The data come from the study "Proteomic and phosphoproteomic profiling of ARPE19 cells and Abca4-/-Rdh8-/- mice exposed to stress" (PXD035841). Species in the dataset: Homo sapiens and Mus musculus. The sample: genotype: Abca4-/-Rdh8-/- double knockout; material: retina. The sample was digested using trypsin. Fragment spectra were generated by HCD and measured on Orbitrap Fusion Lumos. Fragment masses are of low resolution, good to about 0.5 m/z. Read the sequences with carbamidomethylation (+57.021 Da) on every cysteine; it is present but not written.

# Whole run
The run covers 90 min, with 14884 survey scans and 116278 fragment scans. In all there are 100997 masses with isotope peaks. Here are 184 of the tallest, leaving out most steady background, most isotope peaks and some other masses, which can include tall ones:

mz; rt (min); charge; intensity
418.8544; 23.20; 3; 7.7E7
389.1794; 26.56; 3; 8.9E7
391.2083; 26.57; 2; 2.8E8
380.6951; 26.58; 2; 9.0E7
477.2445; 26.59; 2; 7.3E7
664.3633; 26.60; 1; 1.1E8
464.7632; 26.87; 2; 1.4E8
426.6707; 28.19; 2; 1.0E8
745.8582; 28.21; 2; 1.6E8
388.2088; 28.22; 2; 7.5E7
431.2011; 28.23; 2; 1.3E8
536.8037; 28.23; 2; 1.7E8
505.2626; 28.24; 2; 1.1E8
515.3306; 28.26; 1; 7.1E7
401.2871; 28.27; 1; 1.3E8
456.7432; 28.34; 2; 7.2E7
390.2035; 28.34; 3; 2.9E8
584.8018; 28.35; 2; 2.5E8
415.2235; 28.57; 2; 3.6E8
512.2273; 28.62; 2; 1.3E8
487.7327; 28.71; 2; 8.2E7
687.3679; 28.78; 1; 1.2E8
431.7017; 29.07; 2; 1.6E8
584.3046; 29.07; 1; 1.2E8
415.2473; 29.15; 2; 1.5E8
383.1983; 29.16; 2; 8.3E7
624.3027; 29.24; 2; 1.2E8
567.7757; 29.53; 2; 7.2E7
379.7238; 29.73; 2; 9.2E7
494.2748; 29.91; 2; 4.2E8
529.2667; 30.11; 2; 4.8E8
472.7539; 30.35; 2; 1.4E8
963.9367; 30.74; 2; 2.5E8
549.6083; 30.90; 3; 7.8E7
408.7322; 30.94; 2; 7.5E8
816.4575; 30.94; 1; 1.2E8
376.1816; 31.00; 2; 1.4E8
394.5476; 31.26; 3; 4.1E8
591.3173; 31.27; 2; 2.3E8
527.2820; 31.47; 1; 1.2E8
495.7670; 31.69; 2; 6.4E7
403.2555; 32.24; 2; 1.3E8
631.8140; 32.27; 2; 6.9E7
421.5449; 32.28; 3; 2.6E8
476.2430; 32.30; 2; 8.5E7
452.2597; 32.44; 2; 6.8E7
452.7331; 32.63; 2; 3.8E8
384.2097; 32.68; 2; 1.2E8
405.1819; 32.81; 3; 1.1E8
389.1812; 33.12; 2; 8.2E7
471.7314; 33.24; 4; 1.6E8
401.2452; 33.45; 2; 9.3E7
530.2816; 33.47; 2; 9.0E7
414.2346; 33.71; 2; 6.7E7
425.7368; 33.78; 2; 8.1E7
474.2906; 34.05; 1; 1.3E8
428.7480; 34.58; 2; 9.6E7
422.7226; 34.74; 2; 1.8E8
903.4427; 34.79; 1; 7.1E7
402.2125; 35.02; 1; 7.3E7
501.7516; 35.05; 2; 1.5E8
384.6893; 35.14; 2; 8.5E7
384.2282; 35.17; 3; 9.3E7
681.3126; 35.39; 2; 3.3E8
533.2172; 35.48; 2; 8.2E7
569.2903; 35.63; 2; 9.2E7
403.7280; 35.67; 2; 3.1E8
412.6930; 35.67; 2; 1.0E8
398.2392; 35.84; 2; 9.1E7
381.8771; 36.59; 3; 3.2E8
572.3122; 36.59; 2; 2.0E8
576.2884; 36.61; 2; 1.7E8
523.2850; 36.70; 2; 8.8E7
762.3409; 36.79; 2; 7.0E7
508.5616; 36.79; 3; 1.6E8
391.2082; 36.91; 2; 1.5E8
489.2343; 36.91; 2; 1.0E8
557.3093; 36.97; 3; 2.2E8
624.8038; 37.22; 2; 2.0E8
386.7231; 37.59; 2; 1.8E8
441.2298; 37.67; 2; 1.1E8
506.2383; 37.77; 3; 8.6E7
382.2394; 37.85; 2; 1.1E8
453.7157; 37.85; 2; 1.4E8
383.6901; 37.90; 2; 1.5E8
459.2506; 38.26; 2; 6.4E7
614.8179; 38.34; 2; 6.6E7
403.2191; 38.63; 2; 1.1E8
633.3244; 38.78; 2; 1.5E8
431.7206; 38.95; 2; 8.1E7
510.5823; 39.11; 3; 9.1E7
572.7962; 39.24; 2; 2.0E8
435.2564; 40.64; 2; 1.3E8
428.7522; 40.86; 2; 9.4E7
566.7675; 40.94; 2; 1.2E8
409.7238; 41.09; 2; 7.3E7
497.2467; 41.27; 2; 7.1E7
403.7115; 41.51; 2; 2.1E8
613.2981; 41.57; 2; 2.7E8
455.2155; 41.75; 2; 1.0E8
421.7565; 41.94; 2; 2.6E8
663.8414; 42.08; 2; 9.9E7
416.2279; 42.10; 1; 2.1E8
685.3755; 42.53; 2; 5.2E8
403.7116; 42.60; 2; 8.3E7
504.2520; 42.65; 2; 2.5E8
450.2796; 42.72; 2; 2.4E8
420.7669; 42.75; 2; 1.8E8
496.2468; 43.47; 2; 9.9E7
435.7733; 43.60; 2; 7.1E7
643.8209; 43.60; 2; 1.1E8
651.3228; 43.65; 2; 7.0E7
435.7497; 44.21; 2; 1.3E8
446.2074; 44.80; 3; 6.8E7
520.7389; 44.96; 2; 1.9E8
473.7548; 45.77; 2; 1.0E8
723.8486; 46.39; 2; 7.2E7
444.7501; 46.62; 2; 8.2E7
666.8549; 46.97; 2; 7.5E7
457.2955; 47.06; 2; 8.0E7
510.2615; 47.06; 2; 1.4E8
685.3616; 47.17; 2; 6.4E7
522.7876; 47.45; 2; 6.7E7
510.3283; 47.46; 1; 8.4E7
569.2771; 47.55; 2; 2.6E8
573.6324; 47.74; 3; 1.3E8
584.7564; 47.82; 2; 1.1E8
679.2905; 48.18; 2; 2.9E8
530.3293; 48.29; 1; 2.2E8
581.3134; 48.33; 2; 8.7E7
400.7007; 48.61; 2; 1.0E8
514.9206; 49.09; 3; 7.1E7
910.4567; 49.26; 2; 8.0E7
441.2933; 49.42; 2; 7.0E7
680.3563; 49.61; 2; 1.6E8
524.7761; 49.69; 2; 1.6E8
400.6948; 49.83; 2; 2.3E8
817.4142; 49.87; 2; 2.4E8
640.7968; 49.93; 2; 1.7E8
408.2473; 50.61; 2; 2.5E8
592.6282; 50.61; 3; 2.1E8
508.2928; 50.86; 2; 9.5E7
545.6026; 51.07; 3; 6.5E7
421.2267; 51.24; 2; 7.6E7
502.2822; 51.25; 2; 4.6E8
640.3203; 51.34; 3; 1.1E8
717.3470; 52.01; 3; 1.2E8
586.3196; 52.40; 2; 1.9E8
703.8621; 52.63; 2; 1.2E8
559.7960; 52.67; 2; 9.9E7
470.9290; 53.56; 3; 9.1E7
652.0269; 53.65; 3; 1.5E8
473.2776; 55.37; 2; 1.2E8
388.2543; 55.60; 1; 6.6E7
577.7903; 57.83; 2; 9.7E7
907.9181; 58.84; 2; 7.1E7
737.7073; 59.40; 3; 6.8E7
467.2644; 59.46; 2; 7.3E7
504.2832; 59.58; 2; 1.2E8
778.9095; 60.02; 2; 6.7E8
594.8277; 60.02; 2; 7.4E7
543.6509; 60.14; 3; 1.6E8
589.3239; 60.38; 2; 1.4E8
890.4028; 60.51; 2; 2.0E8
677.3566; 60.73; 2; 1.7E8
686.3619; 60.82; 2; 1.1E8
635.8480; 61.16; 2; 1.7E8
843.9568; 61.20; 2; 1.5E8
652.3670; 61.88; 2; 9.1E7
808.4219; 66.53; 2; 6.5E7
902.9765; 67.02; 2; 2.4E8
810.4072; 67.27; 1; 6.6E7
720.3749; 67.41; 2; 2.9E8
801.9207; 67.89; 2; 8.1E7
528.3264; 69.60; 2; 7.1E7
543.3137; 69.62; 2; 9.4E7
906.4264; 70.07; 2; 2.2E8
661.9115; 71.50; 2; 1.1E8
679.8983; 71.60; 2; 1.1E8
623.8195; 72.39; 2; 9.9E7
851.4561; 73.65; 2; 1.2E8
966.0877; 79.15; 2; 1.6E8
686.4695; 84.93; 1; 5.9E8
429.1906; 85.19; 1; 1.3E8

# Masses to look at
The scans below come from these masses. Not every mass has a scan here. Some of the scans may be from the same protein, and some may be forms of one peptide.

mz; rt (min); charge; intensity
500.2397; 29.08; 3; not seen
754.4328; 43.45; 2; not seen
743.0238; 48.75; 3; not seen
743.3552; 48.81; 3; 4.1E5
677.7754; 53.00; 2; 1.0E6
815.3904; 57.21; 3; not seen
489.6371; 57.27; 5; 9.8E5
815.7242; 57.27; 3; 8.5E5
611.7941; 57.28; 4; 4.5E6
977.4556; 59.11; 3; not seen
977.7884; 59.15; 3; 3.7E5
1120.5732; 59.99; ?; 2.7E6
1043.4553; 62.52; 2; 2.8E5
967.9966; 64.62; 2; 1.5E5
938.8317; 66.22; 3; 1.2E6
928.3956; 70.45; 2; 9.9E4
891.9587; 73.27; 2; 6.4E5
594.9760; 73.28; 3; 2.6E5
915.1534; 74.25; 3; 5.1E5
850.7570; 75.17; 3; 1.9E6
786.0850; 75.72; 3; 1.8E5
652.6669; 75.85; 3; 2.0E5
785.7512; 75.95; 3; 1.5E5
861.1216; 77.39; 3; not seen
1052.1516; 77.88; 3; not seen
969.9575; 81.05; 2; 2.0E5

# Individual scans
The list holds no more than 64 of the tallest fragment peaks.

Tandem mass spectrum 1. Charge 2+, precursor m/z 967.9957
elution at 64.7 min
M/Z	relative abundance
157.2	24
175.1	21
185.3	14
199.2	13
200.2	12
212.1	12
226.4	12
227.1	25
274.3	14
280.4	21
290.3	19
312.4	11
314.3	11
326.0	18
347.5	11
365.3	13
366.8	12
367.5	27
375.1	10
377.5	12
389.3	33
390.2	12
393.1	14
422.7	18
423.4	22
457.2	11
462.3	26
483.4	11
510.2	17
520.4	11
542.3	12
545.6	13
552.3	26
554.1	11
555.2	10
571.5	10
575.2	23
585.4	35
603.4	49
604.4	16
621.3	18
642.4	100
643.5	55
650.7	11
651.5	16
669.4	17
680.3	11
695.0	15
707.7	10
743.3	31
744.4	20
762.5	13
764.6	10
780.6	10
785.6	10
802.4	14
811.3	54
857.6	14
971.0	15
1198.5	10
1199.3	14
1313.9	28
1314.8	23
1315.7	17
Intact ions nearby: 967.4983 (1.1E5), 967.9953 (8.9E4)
Peak annotations: y1 +R = 175.1, y2 +D = 290.3, y3 +V = 389.3, y6 +PGV = 642.4, y7 +T = 743.3, y8 +N = 857.6, y11 +EVI = 1198.5, y12 +D = 1313.9, y14 2+ +PI = 762.5, y15 2+ +P = 811.3, b2 +EP = 227.1, b3 +S = 314.3, b6 +PPI = 621.3, b4-H2O = 393.1, b6-H2O = 603.4, a2 = 199.2, y3 M+1 = 390.2, b6-H2O M+1 = 604.4, y6 M+1 = 643.5, y12 M+1 = 1314.8
Matches:
* EPSPPIDEVINTPGVVDR isolated at M+1	fairly high
From: Importin subunit alpha-7 (Kpna6, O35345)

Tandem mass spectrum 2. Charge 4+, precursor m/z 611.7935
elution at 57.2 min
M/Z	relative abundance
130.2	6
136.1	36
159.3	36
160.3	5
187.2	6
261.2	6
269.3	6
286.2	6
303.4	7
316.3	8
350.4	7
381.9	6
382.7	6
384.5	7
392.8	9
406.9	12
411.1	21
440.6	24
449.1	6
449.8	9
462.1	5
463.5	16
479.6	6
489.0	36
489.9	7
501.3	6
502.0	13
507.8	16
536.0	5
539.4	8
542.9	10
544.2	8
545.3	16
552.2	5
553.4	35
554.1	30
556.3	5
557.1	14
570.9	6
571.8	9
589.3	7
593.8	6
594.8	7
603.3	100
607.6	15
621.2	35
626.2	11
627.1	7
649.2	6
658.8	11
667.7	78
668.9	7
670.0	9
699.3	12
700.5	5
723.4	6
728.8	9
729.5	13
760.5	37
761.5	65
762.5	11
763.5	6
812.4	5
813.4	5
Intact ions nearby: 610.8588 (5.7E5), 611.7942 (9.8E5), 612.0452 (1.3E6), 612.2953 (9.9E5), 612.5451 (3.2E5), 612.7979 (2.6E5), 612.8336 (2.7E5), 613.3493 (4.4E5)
Peak annotations: y2 +QR = 303.4, y4 +WH = 626.2, y8 2+ = 489.0, y9 2+ +E = 553.4, y10 2+ +V = 603.3, y11 2+ +E = 667.7, y12 2+ +W = 760.5, y13 3+ +L = 545.3, y18 3+ = 728.8, b2 +YP = 261.2, b6 = 699.3, b7 +L = 812.4, b7 2+ = 406.9, b8 2+ +L = 463.5, b10 2+ +WE = 621.2, b5-H2O = 552.2, prec-H2O 4+ = 607.6, immonium Y = 136.1, immonium W = 159.3
Matches:
* YPGDHELLWEVEGVGHWHQR	high
From: Soluble lamin-associated protein of 75 kDa (Fam169a, Q5XG69)

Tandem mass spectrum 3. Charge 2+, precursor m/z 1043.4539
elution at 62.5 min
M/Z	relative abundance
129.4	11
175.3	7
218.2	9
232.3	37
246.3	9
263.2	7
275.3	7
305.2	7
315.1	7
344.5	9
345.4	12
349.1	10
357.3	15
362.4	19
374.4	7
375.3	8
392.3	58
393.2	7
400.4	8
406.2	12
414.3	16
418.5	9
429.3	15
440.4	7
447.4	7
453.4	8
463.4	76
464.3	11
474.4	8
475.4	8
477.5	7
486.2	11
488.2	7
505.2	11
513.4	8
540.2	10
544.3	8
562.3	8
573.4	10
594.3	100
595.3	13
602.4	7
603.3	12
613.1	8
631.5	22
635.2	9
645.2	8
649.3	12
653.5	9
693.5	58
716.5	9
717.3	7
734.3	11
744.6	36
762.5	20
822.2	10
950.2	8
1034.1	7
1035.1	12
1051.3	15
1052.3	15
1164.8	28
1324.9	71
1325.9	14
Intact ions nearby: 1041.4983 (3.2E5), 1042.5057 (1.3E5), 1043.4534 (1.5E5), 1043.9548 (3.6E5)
Peak annotations: y1 +R = 175.3, y2 +G = 232.3, y3 +C = 392.3, y4 +A = 463.4, y5 +M = 594.3, y6 +V = 693.5, y10 = 1164.8, y11 +C = 1324.9, b4 = 345.4, b5 +C = 505.2, b6 +G = 562.3, b7 +S = 649.3, b8 +I = 762.5, y3-H2O = 374.4, y3-NH3 = 375.3, b6-H2O = 544.3, b7-H2O = 631.5, b8-H2O = 744.6, a2 = 129.4, a5 = 477.5, y3 M+1 = 393.2, y4 M+1 = 464.3, y5 M+1 = 595.3, y11 M+1 = 1325.9
Matches:
* VGMGCGSICITQEVMACGR	high
From: Inosine-5'-monophosphate dehydrogenase 1 (Impdh1, P50096)

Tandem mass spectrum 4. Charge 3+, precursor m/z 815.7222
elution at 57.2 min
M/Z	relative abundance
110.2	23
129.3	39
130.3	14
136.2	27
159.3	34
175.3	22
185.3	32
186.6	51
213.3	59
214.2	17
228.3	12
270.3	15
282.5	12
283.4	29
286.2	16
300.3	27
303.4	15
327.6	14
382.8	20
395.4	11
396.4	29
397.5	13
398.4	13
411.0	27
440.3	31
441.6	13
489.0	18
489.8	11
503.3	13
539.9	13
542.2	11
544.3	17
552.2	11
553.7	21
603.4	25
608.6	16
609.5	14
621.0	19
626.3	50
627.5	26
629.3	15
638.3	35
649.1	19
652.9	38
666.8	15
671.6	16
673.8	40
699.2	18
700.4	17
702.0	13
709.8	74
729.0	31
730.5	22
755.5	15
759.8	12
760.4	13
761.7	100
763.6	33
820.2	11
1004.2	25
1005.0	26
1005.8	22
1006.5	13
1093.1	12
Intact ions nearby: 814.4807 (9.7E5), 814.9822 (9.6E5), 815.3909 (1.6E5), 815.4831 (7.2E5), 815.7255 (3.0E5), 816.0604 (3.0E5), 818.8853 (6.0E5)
Peak annotations: y1 +R = 175.3, y2 +Q = 303.4, y3 +H = 440.3, y4 +W = 626.3, y6 2+ +GH = 411.0, y8 2+ +GV = 489.0, y12 2+ = 760.4, y16 2+ = 1006.5, y16 3+ = 671.6, y17 3+ +D = 709.8, y18 3+ +G = 729.0, b6 = 699.2, b10 2+ = 621.0, b3-H2O = 300.3, b5-H2O = 552.2, b13 2+ or y5 = 763.6, immonium H = 110.2, immonium Y = 136.2, immonium W = 159.3, y4 M+1 = 627.5
Matches:
* YPGDHELLWEVEGVGHWHQR isolated at M+1	fairly high
From: Soluble lamin-associated protein of 75 kDa (Fam169a, Q5XG69)

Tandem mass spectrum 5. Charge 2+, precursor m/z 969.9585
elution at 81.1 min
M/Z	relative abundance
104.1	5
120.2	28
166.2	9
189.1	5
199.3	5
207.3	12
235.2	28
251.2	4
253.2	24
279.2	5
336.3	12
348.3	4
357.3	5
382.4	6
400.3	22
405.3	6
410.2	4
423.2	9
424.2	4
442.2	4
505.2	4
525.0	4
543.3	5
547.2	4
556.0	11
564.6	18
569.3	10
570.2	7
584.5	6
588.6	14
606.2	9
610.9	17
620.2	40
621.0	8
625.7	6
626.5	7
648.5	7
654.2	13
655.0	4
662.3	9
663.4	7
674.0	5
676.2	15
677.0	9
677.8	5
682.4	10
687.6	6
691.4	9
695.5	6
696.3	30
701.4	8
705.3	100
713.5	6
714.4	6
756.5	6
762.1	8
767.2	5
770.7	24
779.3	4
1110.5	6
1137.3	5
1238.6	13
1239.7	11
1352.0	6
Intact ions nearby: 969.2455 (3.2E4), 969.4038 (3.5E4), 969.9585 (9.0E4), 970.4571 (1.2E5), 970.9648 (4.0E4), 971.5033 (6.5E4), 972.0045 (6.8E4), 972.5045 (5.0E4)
Peak annotations: y1 +F = 166.2, y2 +S = 253.2, y3 +F = 400.3, y5 +GM = 588.6, y6 +I = 701.4, b2 +TP = 199.3, b4 +GT = 357.3, b5 +W = 543.3, b7 +SH = 767.2, b10 +ITE = 1110.5, b10 2+ = 556.0, b11 +Q = 1238.6, b11 2+ = 620.2, b13 2+ +IG = 705.3, b14 2+ +M = 770.7, y2-H2O = 235.2, y3-H2O = 382.4, immonium M = 104.1, immonium F = 120.2, b11 M+1 = 1239.7
Matches:
* TPGTWSHITEQIGMFSF	high
From: Aspartate aminotransferase, cytoplasmic (Got1, P05201)

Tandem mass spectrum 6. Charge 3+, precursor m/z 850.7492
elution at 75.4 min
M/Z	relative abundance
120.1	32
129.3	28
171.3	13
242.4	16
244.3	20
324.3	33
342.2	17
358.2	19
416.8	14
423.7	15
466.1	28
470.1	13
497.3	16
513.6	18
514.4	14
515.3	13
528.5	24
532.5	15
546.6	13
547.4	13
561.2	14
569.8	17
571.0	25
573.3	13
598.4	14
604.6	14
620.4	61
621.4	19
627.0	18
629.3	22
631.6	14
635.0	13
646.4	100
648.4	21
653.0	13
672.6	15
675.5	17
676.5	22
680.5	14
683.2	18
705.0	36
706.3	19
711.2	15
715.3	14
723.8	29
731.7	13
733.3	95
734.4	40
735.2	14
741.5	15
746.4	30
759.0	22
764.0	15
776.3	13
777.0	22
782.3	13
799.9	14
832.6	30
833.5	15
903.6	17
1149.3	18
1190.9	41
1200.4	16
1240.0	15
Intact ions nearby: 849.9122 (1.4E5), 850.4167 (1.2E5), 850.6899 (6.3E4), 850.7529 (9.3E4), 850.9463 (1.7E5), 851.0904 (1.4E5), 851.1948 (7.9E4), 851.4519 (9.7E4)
Peak annotations: no assignments
Matches: not identified

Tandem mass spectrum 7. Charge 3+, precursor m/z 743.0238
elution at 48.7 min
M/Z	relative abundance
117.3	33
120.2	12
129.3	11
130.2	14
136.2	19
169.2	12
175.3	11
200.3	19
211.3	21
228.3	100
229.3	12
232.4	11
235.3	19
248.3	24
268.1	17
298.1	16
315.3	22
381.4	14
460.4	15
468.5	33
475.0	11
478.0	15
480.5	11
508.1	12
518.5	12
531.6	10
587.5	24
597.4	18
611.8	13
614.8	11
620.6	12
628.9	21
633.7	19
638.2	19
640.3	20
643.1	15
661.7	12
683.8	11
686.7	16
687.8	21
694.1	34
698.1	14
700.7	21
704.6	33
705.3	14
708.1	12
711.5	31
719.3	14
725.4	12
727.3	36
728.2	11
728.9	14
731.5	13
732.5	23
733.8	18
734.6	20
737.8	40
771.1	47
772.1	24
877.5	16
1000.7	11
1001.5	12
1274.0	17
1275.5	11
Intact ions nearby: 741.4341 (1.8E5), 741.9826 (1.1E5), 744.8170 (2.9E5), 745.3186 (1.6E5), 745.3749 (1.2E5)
Peak annotations: y1 +R = 175.3, y2 +G = 232.4, y4 +HV = 468.5, y6 +GD = 640.3, y7 +S = 727.3, y15 2+ = 771.1, y19 2+ = 1000.7, b2 +VQ = 228.3, b3 +S = 315.3, b2-NH3 = 211.3, a2 = 200.3, y9 2+ or b9 2+ = 478.0, immonium Y = 136.2, y7 M+1 = 728.2
Matches:
* VQSCPDPAVYGVVQSGDHVGR	high
From: (E3-independent) E2 ubiquitin-conjugating enzyme UBE2O (Ube2o, Q6ZPJ3)

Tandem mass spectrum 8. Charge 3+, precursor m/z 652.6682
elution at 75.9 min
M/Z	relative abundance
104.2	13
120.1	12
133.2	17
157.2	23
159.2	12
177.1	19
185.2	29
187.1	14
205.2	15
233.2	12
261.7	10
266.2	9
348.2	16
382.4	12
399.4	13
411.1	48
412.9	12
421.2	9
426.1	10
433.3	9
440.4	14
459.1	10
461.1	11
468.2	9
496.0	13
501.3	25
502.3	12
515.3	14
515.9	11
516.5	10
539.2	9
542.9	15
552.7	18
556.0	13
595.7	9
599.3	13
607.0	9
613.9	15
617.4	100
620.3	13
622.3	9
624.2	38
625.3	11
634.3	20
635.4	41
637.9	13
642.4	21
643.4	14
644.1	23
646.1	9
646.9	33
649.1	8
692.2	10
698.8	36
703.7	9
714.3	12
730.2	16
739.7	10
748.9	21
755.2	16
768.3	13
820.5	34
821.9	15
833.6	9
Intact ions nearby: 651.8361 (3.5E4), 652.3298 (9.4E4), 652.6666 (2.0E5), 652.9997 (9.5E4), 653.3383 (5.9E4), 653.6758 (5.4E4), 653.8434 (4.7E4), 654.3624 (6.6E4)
Peak annotations: y4 = 440.4, y6 +SD = 642.4, y11 2+ = 613.9, y13 2+ +AV = 698.8, b2 +MT = 233.2, b3 +D = 348.2, a2 = 205.2, prec-H2O 3+ = 646.9, immonium M = 104.2, immonium W = 159.2
Matches:
* MTDLVAVWDVALSDGVHK	fairly high
From: Fas apoptotic inhibitory molecule 1 (Faim, Q9WUD8)

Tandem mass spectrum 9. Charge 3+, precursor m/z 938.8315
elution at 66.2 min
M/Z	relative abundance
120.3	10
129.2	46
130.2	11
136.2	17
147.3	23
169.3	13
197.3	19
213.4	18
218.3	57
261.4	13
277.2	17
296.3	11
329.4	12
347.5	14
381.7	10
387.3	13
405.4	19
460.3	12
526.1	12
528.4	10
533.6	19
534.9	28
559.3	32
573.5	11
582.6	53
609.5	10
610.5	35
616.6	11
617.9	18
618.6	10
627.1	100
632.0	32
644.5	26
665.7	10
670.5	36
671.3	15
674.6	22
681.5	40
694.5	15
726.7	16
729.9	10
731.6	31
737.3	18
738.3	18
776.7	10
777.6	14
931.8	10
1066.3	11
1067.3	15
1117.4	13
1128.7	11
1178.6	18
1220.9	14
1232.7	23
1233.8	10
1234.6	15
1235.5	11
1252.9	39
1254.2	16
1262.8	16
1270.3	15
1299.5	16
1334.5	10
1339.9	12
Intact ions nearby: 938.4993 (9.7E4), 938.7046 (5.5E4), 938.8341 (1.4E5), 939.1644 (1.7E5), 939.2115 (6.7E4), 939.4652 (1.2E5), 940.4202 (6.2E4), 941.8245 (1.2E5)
Peak annotations: y1 +K = 147.3, y2 +A = 218.3, y3 +E = 347.5, y4 +L = 460.3, y5 +V = 559.3, y6 +D = 674.6, y7 +G = 731.6, y9 +TV = 931.8, y12 +PSH = 1252.9, y12 2+ = 627.1, y13 +S = 1339.9, y13 2+ = 670.5, y15 2+ +VL = 776.7, b3 +KFE = 405.4, b4 +Q = 533.6, b10 2+ = 582.6, b11 +V = 1262.8, b11 2+ = 632.0, b12 2+ +V = 681.5, b23 2+ = 1234.6, y1-H2O = 129.2, y3-H2O = 329.4, b3-H2O = 387.3, b5-NH3 or b10-H2O 2+ = 573.5, b25 2+ or y25-H2O 2+ = 1334.5, immonium F = 120.3
Matches:
* KFEQGFITDPVVLSPSHTVGDVLEAK isolated at M+1	fairly high
From: Inosine-5'-monophosphate dehydrogenase 1 (Impdh1, P50096)

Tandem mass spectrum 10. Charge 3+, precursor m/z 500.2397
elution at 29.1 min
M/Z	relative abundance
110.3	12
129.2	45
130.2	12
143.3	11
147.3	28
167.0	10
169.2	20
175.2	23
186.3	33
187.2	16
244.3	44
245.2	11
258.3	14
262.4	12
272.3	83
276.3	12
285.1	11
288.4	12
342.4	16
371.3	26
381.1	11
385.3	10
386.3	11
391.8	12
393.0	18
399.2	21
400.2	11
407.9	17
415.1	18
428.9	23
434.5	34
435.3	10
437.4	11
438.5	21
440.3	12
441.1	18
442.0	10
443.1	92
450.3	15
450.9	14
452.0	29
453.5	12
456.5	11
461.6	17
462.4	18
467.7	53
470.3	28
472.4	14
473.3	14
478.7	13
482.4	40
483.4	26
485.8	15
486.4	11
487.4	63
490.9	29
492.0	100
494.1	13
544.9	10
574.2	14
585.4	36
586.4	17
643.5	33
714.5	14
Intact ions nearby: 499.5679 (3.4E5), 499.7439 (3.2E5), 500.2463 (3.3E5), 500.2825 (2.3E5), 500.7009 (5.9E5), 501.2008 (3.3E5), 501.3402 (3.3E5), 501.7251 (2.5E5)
Peak annotations: y1 +R = 175.2, y2 +P = 272.3, y3 +N = 386.3, y4 +S = 473.3, y9 2+ = 486.4, b3 +WDP = 399.2, a3 = 371.3
Matches:
* WDPETGRSPSNPR	medium
* EEEVSQPRGPNEK	very low
Different peptides fit this precursor.

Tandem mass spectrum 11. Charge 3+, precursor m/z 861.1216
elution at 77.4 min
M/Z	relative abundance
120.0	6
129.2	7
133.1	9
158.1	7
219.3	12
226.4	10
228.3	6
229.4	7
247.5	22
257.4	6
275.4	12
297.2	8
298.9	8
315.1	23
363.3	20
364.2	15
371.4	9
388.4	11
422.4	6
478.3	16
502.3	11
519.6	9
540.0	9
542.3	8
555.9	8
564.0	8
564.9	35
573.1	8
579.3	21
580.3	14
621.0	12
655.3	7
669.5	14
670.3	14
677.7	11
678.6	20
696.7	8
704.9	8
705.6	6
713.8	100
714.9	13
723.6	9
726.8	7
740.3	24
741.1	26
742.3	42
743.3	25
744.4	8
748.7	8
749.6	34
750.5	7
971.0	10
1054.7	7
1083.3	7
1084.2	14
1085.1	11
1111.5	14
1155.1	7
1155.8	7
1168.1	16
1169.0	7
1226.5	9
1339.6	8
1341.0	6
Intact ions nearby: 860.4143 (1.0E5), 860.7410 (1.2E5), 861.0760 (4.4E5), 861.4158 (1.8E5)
Peak annotations: no assignments
Matches: no confident match

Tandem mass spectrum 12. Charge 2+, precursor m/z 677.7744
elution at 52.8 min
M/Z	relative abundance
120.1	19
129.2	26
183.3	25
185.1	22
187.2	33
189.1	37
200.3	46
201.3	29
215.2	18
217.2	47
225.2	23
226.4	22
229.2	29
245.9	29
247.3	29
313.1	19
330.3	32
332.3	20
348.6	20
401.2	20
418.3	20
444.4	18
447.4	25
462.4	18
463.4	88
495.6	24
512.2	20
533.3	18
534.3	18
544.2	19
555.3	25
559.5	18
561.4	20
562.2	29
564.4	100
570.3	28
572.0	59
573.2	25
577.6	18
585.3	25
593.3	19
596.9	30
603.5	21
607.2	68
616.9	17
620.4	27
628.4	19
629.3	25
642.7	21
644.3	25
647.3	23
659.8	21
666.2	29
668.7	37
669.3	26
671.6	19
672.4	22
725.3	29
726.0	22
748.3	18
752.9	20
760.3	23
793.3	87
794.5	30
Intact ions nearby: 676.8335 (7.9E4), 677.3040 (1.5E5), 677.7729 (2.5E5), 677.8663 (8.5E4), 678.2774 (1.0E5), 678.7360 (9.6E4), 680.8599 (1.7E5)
Peak annotations: y3 +GQK = 332.3, y4 +N(+0.98) = 447.4, y5 +C = 607.2, y6 +W = 793.3, y10 2+ = 620.4, b2 +DT = 217.2, b4 +MD = 463.4, b5 +V = 562.2, b6 +W = 748.3, y1-H2O = 129.2, b5-H2O = 544.2, a2 = 189.1, prec-H2O 2+ = 668.7, y6 M+1 = 794.5
Matches:
* DTMDVWCN(+0.98)GQK	fairly high
From: Fas apoptotic inhibitory molecule 1 (Faim, Q9WUD8)

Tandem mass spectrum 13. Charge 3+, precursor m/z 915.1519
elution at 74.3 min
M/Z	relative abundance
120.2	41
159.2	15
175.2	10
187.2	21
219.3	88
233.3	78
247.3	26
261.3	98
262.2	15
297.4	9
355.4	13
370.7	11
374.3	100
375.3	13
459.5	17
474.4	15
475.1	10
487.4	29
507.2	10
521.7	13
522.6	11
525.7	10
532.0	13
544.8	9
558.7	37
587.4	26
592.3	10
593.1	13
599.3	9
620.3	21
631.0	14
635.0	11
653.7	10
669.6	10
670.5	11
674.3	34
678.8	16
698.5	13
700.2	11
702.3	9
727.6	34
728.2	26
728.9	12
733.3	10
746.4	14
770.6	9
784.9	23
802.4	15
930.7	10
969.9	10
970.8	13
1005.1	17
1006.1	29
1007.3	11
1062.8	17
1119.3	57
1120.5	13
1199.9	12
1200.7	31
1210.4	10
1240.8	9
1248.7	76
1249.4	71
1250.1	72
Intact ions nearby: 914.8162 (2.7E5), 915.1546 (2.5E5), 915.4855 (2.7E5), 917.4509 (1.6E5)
Peak annotations: y1 +R = 175.2, y4 +SVL = 474.4, y5 +L = 587.4, y6 +S = 674.3, y7 +Q = 802.4, y9 +GA = 930.7, y18 2+ = 969.9, y23 2+ = 1248.7, b2 +FV = 247.3, b4 +PY = 507.2, b5 +L = 620.3, b6 +I = 733.3, b13 2+ = 728.9, y12-H2O 2+ = 635.0, a2 = 219.3, a5 = 592.3, immonium F = 120.2
Matches:
* FVPYLIAGIQHGCQDIGAQSLSVLR isolated at M+1	low
* FVPYLIAGIQHGCQ(+0.98)DIGAQSLSVLR	very low
* FVPYLIAGIQ(+0.98)HGCQDIGAQSLSVLR	very low
From: Inosine-5'-monophosphate dehydrogenase 1 (Impdh1, P50096)

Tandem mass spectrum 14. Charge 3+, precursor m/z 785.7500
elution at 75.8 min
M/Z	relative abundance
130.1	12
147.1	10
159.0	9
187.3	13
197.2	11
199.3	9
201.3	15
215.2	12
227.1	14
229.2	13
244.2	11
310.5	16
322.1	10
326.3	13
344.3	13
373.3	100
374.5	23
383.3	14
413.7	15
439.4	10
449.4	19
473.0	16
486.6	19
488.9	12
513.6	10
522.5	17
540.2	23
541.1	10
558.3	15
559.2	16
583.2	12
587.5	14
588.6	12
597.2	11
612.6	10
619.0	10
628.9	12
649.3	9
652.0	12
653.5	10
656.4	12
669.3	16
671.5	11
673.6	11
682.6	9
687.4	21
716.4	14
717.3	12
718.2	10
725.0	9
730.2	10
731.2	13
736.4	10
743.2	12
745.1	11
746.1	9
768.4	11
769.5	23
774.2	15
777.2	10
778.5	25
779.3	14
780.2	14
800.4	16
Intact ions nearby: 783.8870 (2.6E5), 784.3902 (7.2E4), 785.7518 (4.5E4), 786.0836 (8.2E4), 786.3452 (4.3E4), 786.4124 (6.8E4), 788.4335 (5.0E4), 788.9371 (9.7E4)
Peak annotations: y1 +K = 147.1, y3 +PE = 373.3, y5 +TI = 587.5, y6 +E = 716.4, y13 2+ = 730.2, y14 2+ +P = 778.5, b2 +IT = 215.2, b5 +LTE = 558.3, b6 +I = 671.5, b7 +E = 800.4, b2-H2O = 197.2, y3 M+1 = 374.5
Matches:
* ITLTEIEPPLMTATQETIPEK	high
From: Reticulon-1 (Rtn1, Q8K0T0)

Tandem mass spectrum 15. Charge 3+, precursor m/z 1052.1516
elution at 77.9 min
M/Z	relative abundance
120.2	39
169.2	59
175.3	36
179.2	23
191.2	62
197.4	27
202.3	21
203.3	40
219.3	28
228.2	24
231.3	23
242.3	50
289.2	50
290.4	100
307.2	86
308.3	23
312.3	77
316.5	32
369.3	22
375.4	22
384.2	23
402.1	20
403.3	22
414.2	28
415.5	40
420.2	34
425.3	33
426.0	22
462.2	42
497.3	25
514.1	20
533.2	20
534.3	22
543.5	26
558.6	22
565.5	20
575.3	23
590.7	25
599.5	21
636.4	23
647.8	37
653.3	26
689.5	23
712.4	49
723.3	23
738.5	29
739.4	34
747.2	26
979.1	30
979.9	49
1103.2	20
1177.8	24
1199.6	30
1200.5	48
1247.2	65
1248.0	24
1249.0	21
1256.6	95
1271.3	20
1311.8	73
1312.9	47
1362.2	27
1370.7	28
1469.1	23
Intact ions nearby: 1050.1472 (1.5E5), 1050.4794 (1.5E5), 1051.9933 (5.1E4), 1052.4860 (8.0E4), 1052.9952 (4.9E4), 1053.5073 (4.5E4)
Peak annotations: y1 +R = 175.3, y3 +SL = 375.4, y4 +S = 462.2, y5 +L = 575.3, y6 +Y = 738.5, y11 2+ = 636.4, y20 2+ = 1200.5, y21 2+ +L = 1256.6, y23 2+ +DL = 1370.7, y25 2+ +PV = 1469.1, y25 3+ = 979.9, b2 +AF = 219.3, b3 +P = 316.5, b4 +V = 415.5, a2 = 191.2, immonium F = 120.2
Matches:
* AFPVDLLDNCTHEELEN(+0.98)SSEDYLSSLR	low
* AFPVDLLDNCTHEELENSSEDYLSSLR isolated at M+1	very low
* AFPVDLLDN(+0.98)CTHEELENSSEDYLSSLR	very low
From: Soluble lamin-associated protein of 75 kDa (Fam169a, Q5XG69), if the peptide is right

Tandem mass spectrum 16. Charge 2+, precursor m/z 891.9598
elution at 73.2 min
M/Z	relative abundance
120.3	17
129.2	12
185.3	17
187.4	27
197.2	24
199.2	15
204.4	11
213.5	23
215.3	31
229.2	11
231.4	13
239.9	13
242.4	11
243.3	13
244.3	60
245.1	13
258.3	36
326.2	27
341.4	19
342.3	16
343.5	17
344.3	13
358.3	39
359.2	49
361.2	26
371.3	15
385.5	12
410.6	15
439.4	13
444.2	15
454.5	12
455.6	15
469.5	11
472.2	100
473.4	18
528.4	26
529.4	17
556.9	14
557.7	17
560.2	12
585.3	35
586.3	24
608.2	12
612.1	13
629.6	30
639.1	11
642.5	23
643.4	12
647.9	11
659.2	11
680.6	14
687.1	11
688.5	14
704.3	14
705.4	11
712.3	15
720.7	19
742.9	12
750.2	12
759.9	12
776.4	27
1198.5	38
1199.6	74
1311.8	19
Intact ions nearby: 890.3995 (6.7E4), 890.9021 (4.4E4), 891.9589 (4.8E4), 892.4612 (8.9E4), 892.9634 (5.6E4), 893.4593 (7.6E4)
Peak annotations: y2 +PK = 244.3, y3 +N = 358.3, y5 +GL = 528.4, y6 +T = 629.6, y7 +F = 776.4, y11 = 1198.5, y12 +I = 1311.8, y13 2+ +Q = 720.7, b2 +IT = 215.3, b4 +EQ = 472.2, b5 +I = 585.3, b6 +G = 642.5, y1-H2O = 129.2, b2-H2O = 197.2, b3-H2O = 326.2, a2 = 187.4, a4 = 444.2, immonium F = 120.3, b6 M+1 = 643.4
Matches:
* ITEQIGMFSFTGLNPK	high
From: Aspartate aminotransferase, cytoplasmic (Got1, P05201)

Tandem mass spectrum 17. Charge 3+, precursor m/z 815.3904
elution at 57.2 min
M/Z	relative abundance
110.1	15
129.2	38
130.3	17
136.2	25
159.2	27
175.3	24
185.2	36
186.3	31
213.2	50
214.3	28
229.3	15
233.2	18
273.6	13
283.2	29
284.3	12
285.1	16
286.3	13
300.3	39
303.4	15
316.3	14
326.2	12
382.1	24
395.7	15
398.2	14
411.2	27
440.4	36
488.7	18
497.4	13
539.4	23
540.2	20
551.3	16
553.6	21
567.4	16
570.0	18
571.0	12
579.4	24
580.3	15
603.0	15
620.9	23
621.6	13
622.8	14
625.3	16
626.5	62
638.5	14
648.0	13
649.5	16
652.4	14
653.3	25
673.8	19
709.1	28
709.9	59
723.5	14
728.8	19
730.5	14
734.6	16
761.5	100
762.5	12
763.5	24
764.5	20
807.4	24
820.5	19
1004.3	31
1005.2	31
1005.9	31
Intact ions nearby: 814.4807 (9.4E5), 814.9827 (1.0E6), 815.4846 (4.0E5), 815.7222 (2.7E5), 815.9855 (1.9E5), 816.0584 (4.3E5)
The same neutral mass as scan 2, at another charge and at about the same time. Recurring here: that scan's b10 2+, y2, y4, y9 2+ and y10 2+.
Peak annotations: y1 +R = 175.3, y2 +Q = 303.4, y3 +H = 440.4, y4 +W = 626.5, y6 +GH = 820.5, y9 2+ +EGV = 553.6, y10 2+ +V = 603.0, y17 3+ = 709.9, y19 3+ +PG = 761.5, b10 2+ = 620.9, b3-H2O = 300.3, a2 = 233.2, y5 or b13 2+ = 763.5, immonium H = 110.1, immonium Y = 136.2, immonium W = 159.2
Matches:
* YPGDHELLWEVEGVGHWHQR	high
From: Soluble lamin-associated protein of 75 kDa (Fam169a, Q5XG69)

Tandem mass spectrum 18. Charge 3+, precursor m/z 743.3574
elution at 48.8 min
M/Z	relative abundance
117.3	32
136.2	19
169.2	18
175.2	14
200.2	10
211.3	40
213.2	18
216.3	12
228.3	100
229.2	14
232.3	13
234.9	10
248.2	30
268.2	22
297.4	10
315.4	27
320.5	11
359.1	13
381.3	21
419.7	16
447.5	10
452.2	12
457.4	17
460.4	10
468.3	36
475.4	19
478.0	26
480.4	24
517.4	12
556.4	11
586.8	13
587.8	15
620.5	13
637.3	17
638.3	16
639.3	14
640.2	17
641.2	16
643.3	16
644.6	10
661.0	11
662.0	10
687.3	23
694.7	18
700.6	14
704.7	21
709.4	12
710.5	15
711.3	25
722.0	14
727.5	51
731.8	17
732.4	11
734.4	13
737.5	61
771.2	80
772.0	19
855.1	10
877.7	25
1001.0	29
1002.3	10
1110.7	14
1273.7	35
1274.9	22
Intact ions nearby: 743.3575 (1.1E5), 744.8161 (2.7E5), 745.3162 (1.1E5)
Peak annotations: y1 +R = 175.2, y2 +G = 232.3, y4 +HV = 468.3, y4 2+ = 234.9, y7 +SGD = 727.5, y11 = 1110.7, y15 2+ = 771.2, b2 +VQ = 228.3, b3 +S = 315.4, b4 +C = 475.4, b11 2+ = 587.8, b2-NH3 = 211.3, b3-H2O = 297.4, b4-H2O = 457.4, a2 = 200.2, y9 2+ or b9 2+ = 478.0, y12 2+ or b12 2+ = 637.3, y7-NH3 or y20 3+ = 710.5, y12 or b12 = 1273.7, prec-H2O 3+ = 737.5, immonium Y = 136.2
Matches:
* VQSCPDPAVYGVVQSGDHVGR isolated at M+1	fairly high
From: (E3-independent) E2 ubiquitin-conjugating enzyme UBE2O (Ube2o, Q6ZPJ3)

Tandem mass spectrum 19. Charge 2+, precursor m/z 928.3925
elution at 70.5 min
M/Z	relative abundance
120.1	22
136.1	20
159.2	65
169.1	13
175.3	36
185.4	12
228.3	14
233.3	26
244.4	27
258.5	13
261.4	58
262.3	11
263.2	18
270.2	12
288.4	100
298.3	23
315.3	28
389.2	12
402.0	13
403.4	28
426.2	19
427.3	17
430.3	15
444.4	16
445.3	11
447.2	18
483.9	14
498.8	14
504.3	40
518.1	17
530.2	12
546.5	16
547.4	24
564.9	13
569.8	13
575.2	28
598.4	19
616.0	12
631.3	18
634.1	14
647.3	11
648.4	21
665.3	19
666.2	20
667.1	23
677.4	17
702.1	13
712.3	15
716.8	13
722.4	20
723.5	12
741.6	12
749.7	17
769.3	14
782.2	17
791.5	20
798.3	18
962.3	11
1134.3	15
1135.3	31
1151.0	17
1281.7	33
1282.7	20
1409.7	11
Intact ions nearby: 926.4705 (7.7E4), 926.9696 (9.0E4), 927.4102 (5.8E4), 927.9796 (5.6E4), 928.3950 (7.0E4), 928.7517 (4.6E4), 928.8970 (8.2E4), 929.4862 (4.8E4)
Peak annotations: y1 +R = 175.3, y2 +L = 288.4, y3 +D = 403.4, y5 +LD = 631.3, y6 +C = 791.5, y11 = 1281.7, y13 +GA = 1409.7, b2 +ME = 261.4, b3 +W = 447.2, b4 +G = 504.3, b5 +A = 575.2, b6 +F = 722.4, a2 = 233.3, a5 = 547.4, immonium F = 120.1, immonium W = 159.2, b6 M+1 = 723.5, y11 M+1 = 1282.7
Matches:
* MEWGAFGDNGCLDDLR	low
* MEWGAFGDNGCLDDIR	low
Mass alone cannot separate the I and L versions.
From: Hexokinase-2 (Hk2, O08528) (or a close relative)

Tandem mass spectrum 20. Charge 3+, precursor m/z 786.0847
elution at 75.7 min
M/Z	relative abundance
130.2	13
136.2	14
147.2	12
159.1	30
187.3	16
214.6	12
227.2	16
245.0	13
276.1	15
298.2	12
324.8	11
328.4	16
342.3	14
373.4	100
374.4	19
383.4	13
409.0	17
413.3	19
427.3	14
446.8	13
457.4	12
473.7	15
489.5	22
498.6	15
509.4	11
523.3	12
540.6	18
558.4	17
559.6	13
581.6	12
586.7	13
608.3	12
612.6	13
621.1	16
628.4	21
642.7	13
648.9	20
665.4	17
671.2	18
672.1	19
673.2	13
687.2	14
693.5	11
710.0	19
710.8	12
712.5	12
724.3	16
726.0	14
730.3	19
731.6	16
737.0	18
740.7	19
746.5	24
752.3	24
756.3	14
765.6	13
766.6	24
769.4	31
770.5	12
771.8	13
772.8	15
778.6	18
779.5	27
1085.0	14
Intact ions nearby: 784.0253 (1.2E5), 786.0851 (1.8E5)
Peak annotations: y1 +K = 147.2, y2 +E = 276.1, y3 +P = 373.4, y13 2+ = 730.3, y14 2+ +P = 778.6, b3 +ITL = 328.4, b5 +TE = 558.4, y14-H2O 2+ = 769.4, y3 2+ or a2 = 187.3, y3 M+1 = 374.4
Matches:
* ITLTEIEPPLMTATQETIPEK isolated at M+1	medium
* ITLTEIEPPLMTATQ(+0.98)ETIPEK	very low
The extra dalton could be deamidation or an isotope peak.
From: Reticulon-1 (Rtn1, Q8K0T0)

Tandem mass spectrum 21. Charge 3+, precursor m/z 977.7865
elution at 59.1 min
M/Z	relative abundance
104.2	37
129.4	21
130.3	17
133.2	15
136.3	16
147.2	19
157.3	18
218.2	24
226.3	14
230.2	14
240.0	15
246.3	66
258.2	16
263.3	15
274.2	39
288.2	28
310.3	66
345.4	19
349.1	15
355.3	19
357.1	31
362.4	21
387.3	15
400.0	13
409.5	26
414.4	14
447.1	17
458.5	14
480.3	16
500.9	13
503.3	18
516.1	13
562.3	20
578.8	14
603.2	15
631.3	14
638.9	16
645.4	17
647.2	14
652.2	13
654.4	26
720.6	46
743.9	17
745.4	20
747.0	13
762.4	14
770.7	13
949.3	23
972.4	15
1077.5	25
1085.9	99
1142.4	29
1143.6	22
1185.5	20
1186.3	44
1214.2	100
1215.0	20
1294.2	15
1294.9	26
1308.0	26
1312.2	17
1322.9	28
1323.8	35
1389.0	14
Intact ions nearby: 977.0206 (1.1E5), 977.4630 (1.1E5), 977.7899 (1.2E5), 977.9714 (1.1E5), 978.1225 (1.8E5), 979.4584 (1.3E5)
Peak annotations: y1 +K = 147.2, y2 +Y = 310.3, y3 +V = 409.5, y4 +A = 480.3, y10 = 1077.5, y13 2+ +MAC = 720.6, y17 2+ = 949.3, y19 2+ +CI = 1085.9, y20 2+ +I = 1142.4, y22 2+ +GS = 1214.2, y23 2+ +C = 1294.2, y24 2+ +G = 1322.9, b2 +VG = 157.3, b3 +M = 288.2, b6 +GCG = 562.3, b8 +SI = 762.4, b14 2+ = 747.0, b7-H2O = 631.3, immonium M = 104.2, immonium Y = 136.3
Matches:
* VGMGCGSICITQEVMACGRPQ(+0.98)GTAVYK	low
* VGMGCGSICITQ(+0.98)EVMACGRPQGTAVYK	very low
Localization is not certain.
From: Inosine-5'-monophosphate dehydrogenase 1 (Impdh1, P50096)

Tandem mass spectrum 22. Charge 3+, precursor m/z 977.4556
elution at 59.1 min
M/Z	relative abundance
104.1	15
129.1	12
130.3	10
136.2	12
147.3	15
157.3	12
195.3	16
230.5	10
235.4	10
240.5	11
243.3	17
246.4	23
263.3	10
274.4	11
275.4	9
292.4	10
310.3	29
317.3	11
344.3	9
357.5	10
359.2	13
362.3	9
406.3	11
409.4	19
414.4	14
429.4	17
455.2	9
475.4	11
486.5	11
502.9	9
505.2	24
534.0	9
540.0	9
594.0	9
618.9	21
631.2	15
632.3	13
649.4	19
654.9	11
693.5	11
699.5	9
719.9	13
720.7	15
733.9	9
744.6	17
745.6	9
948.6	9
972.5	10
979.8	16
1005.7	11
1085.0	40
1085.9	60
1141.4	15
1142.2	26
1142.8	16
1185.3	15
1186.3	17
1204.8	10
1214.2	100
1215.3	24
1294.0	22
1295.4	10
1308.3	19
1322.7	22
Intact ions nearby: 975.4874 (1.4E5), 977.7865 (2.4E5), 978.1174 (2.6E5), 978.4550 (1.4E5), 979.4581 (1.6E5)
Peak annotations: y1 +K = 147.3, y2 +Y = 310.3, y3 +V = 409.4, y11 2+ = 618.9, y13 2+ +MA = 719.9, y17 2+ = 948.6, y19 2+ +CI = 1085.0, y21 2+ +SI = 1185.3, y23 2+ +CG = 1294.0, b2 +VG = 157.3, b5 +MGC = 505.2, b7 +GS = 649.4, y2-H2O = 292.4, immonium M = 104.1, immonium Y = 136.2
Matches:
* VGMGCGSICITQEVMACGRPQGTAVYK	high
From: Inosine-5'-monophosphate dehydrogenase 1 (Impdh1, P50096)

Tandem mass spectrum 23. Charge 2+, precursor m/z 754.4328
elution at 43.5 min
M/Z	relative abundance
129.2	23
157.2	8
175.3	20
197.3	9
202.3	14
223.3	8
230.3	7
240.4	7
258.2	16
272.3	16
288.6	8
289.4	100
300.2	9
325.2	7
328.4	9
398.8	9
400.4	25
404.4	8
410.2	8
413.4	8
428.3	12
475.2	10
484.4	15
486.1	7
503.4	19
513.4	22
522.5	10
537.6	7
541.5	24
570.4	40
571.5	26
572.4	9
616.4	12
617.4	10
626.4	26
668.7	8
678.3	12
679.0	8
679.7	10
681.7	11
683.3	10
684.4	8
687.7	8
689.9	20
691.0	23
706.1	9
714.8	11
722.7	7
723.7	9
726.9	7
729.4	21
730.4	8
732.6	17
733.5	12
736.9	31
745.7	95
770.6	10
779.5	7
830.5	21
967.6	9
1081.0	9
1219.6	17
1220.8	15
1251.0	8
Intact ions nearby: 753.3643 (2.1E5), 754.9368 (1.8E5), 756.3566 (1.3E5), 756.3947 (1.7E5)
Peak annotations: y1 +R = 175.3, y2 +N = 289.4, y3 +D = 404.4, y4 +V = 503.4, y5 +I = 616.4, y6 +L = 729.4, y7 +T = 830.5, y8 +H = 967.6, y8 2+ = 484.4, b2 +KE = 258.2, b4 +GI = 428.3, b5 +I = 541.5, b6 +H = 678.3, b7 +T = 779.5, b11 = 1219.6, y1-H2O = 157.2, y4-NH3 = 486.1, b2-H2O = 240.4, b4-H2O = 410.2, a2 = 230.3, a4 = 400.4, a5 = 513.4, prec-H2O 2+ = 745.7, y6 M+1 = 730.4
Matches:
* KEGIIHTLIVDNR	high
From: Fas apoptotic inhibitory molecule 1 (Faim, Q9WUD8)

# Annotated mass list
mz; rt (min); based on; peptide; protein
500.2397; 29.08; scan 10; WDPETGRSPSNPR (uncertain); -
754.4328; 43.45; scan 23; KEGIIHTLIVDNR; Faim
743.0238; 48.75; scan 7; VQSCPDPAVYGVVQSGDHVGR; Ube2o
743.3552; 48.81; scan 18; VQSCPDPAVYGVVQSGDHVGR isolated at M+1; Ube2o
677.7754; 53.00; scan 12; DTMDVWCN(+0.98)GQK; Faim
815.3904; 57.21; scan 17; YPGDHELLWEVEGVGHWHQR; Fam169a
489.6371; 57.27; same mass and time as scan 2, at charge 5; YPGDHELLWEVEGVGHWHQR; Fam169a
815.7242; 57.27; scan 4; YPGDHELLWEVEGVGHWHQR isolated at M+1; Fam169a
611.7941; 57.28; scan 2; YPGDHELLWEVEGVGHWHQR; Fam169a
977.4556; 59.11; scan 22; VGMGCGSICITQEVMACGRPQGTAVYK; Impdh1
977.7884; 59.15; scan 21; VGMGCGSICITQEVMACGRPQ(+0.98)GTAVYK (site uncertain); Impdh1
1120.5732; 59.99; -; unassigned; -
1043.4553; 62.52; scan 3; VGMGCGSICITQEVMACGR; Impdh1
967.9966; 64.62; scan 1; EPSPPIDEVINTPGVVDR isolated at M+1; Kpna6
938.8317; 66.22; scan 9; KFEQGFITDPVVLSPSHTVGDVLEAK isolated at M+1; Impdh1
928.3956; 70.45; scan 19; MEWGAFGDNGCLDDLR (I or L uncertain); Hk2 (or a close relative)
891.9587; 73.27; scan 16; ITEQIGMFSFTGLNPK; Got1
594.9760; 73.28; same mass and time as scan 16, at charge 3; ITEQIGMFSFTGLNPK; Got1
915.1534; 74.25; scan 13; FVPYLIAGIQHGCQDIGAQSLSVLR isolated at M+1 (modification uncertain); Impdh1
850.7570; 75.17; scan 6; unassigned; -
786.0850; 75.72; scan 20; ITLTEIEPPLMTATQETIPEK isolated at M+1 (uncertain); Rtn1
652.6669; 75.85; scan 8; MTDLVAVWDVALSDGVHK; Faim
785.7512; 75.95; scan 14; ITLTEIEPPLMTATQETIPEK; Rtn1
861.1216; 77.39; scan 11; unassigned; -
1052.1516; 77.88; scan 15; AFPVDLLDNCTHEELEN(+0.98)SSEDYLSSLR (only a guess); Fam169a, if the peptide is right
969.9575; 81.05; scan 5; TPGTWSHITEQIGMFSF; Got1

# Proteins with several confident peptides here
- Scans 3, 9, 13, 21 and 22: 4 peptides of Inosine-5'-monophosphate dehydrogenase 1 (Impdh1, P50096). These scans cover residues 109-134, 323-349 and 456-480 of its 514 residues.
- Scans 5 and 16: 2 peptides of Aspartate aminotransferase, cytoplasmic (Got1, P05201). These scans cover residues 347-369 of its 413 residues.
- Scans 8, 12 and 23: 3 peptides of Fas apoptotic inhibitory molecule 1 (Faim, Q9WUD8). These scans cover residues 1-18, 116-126 and 160-172 of its 179 residues.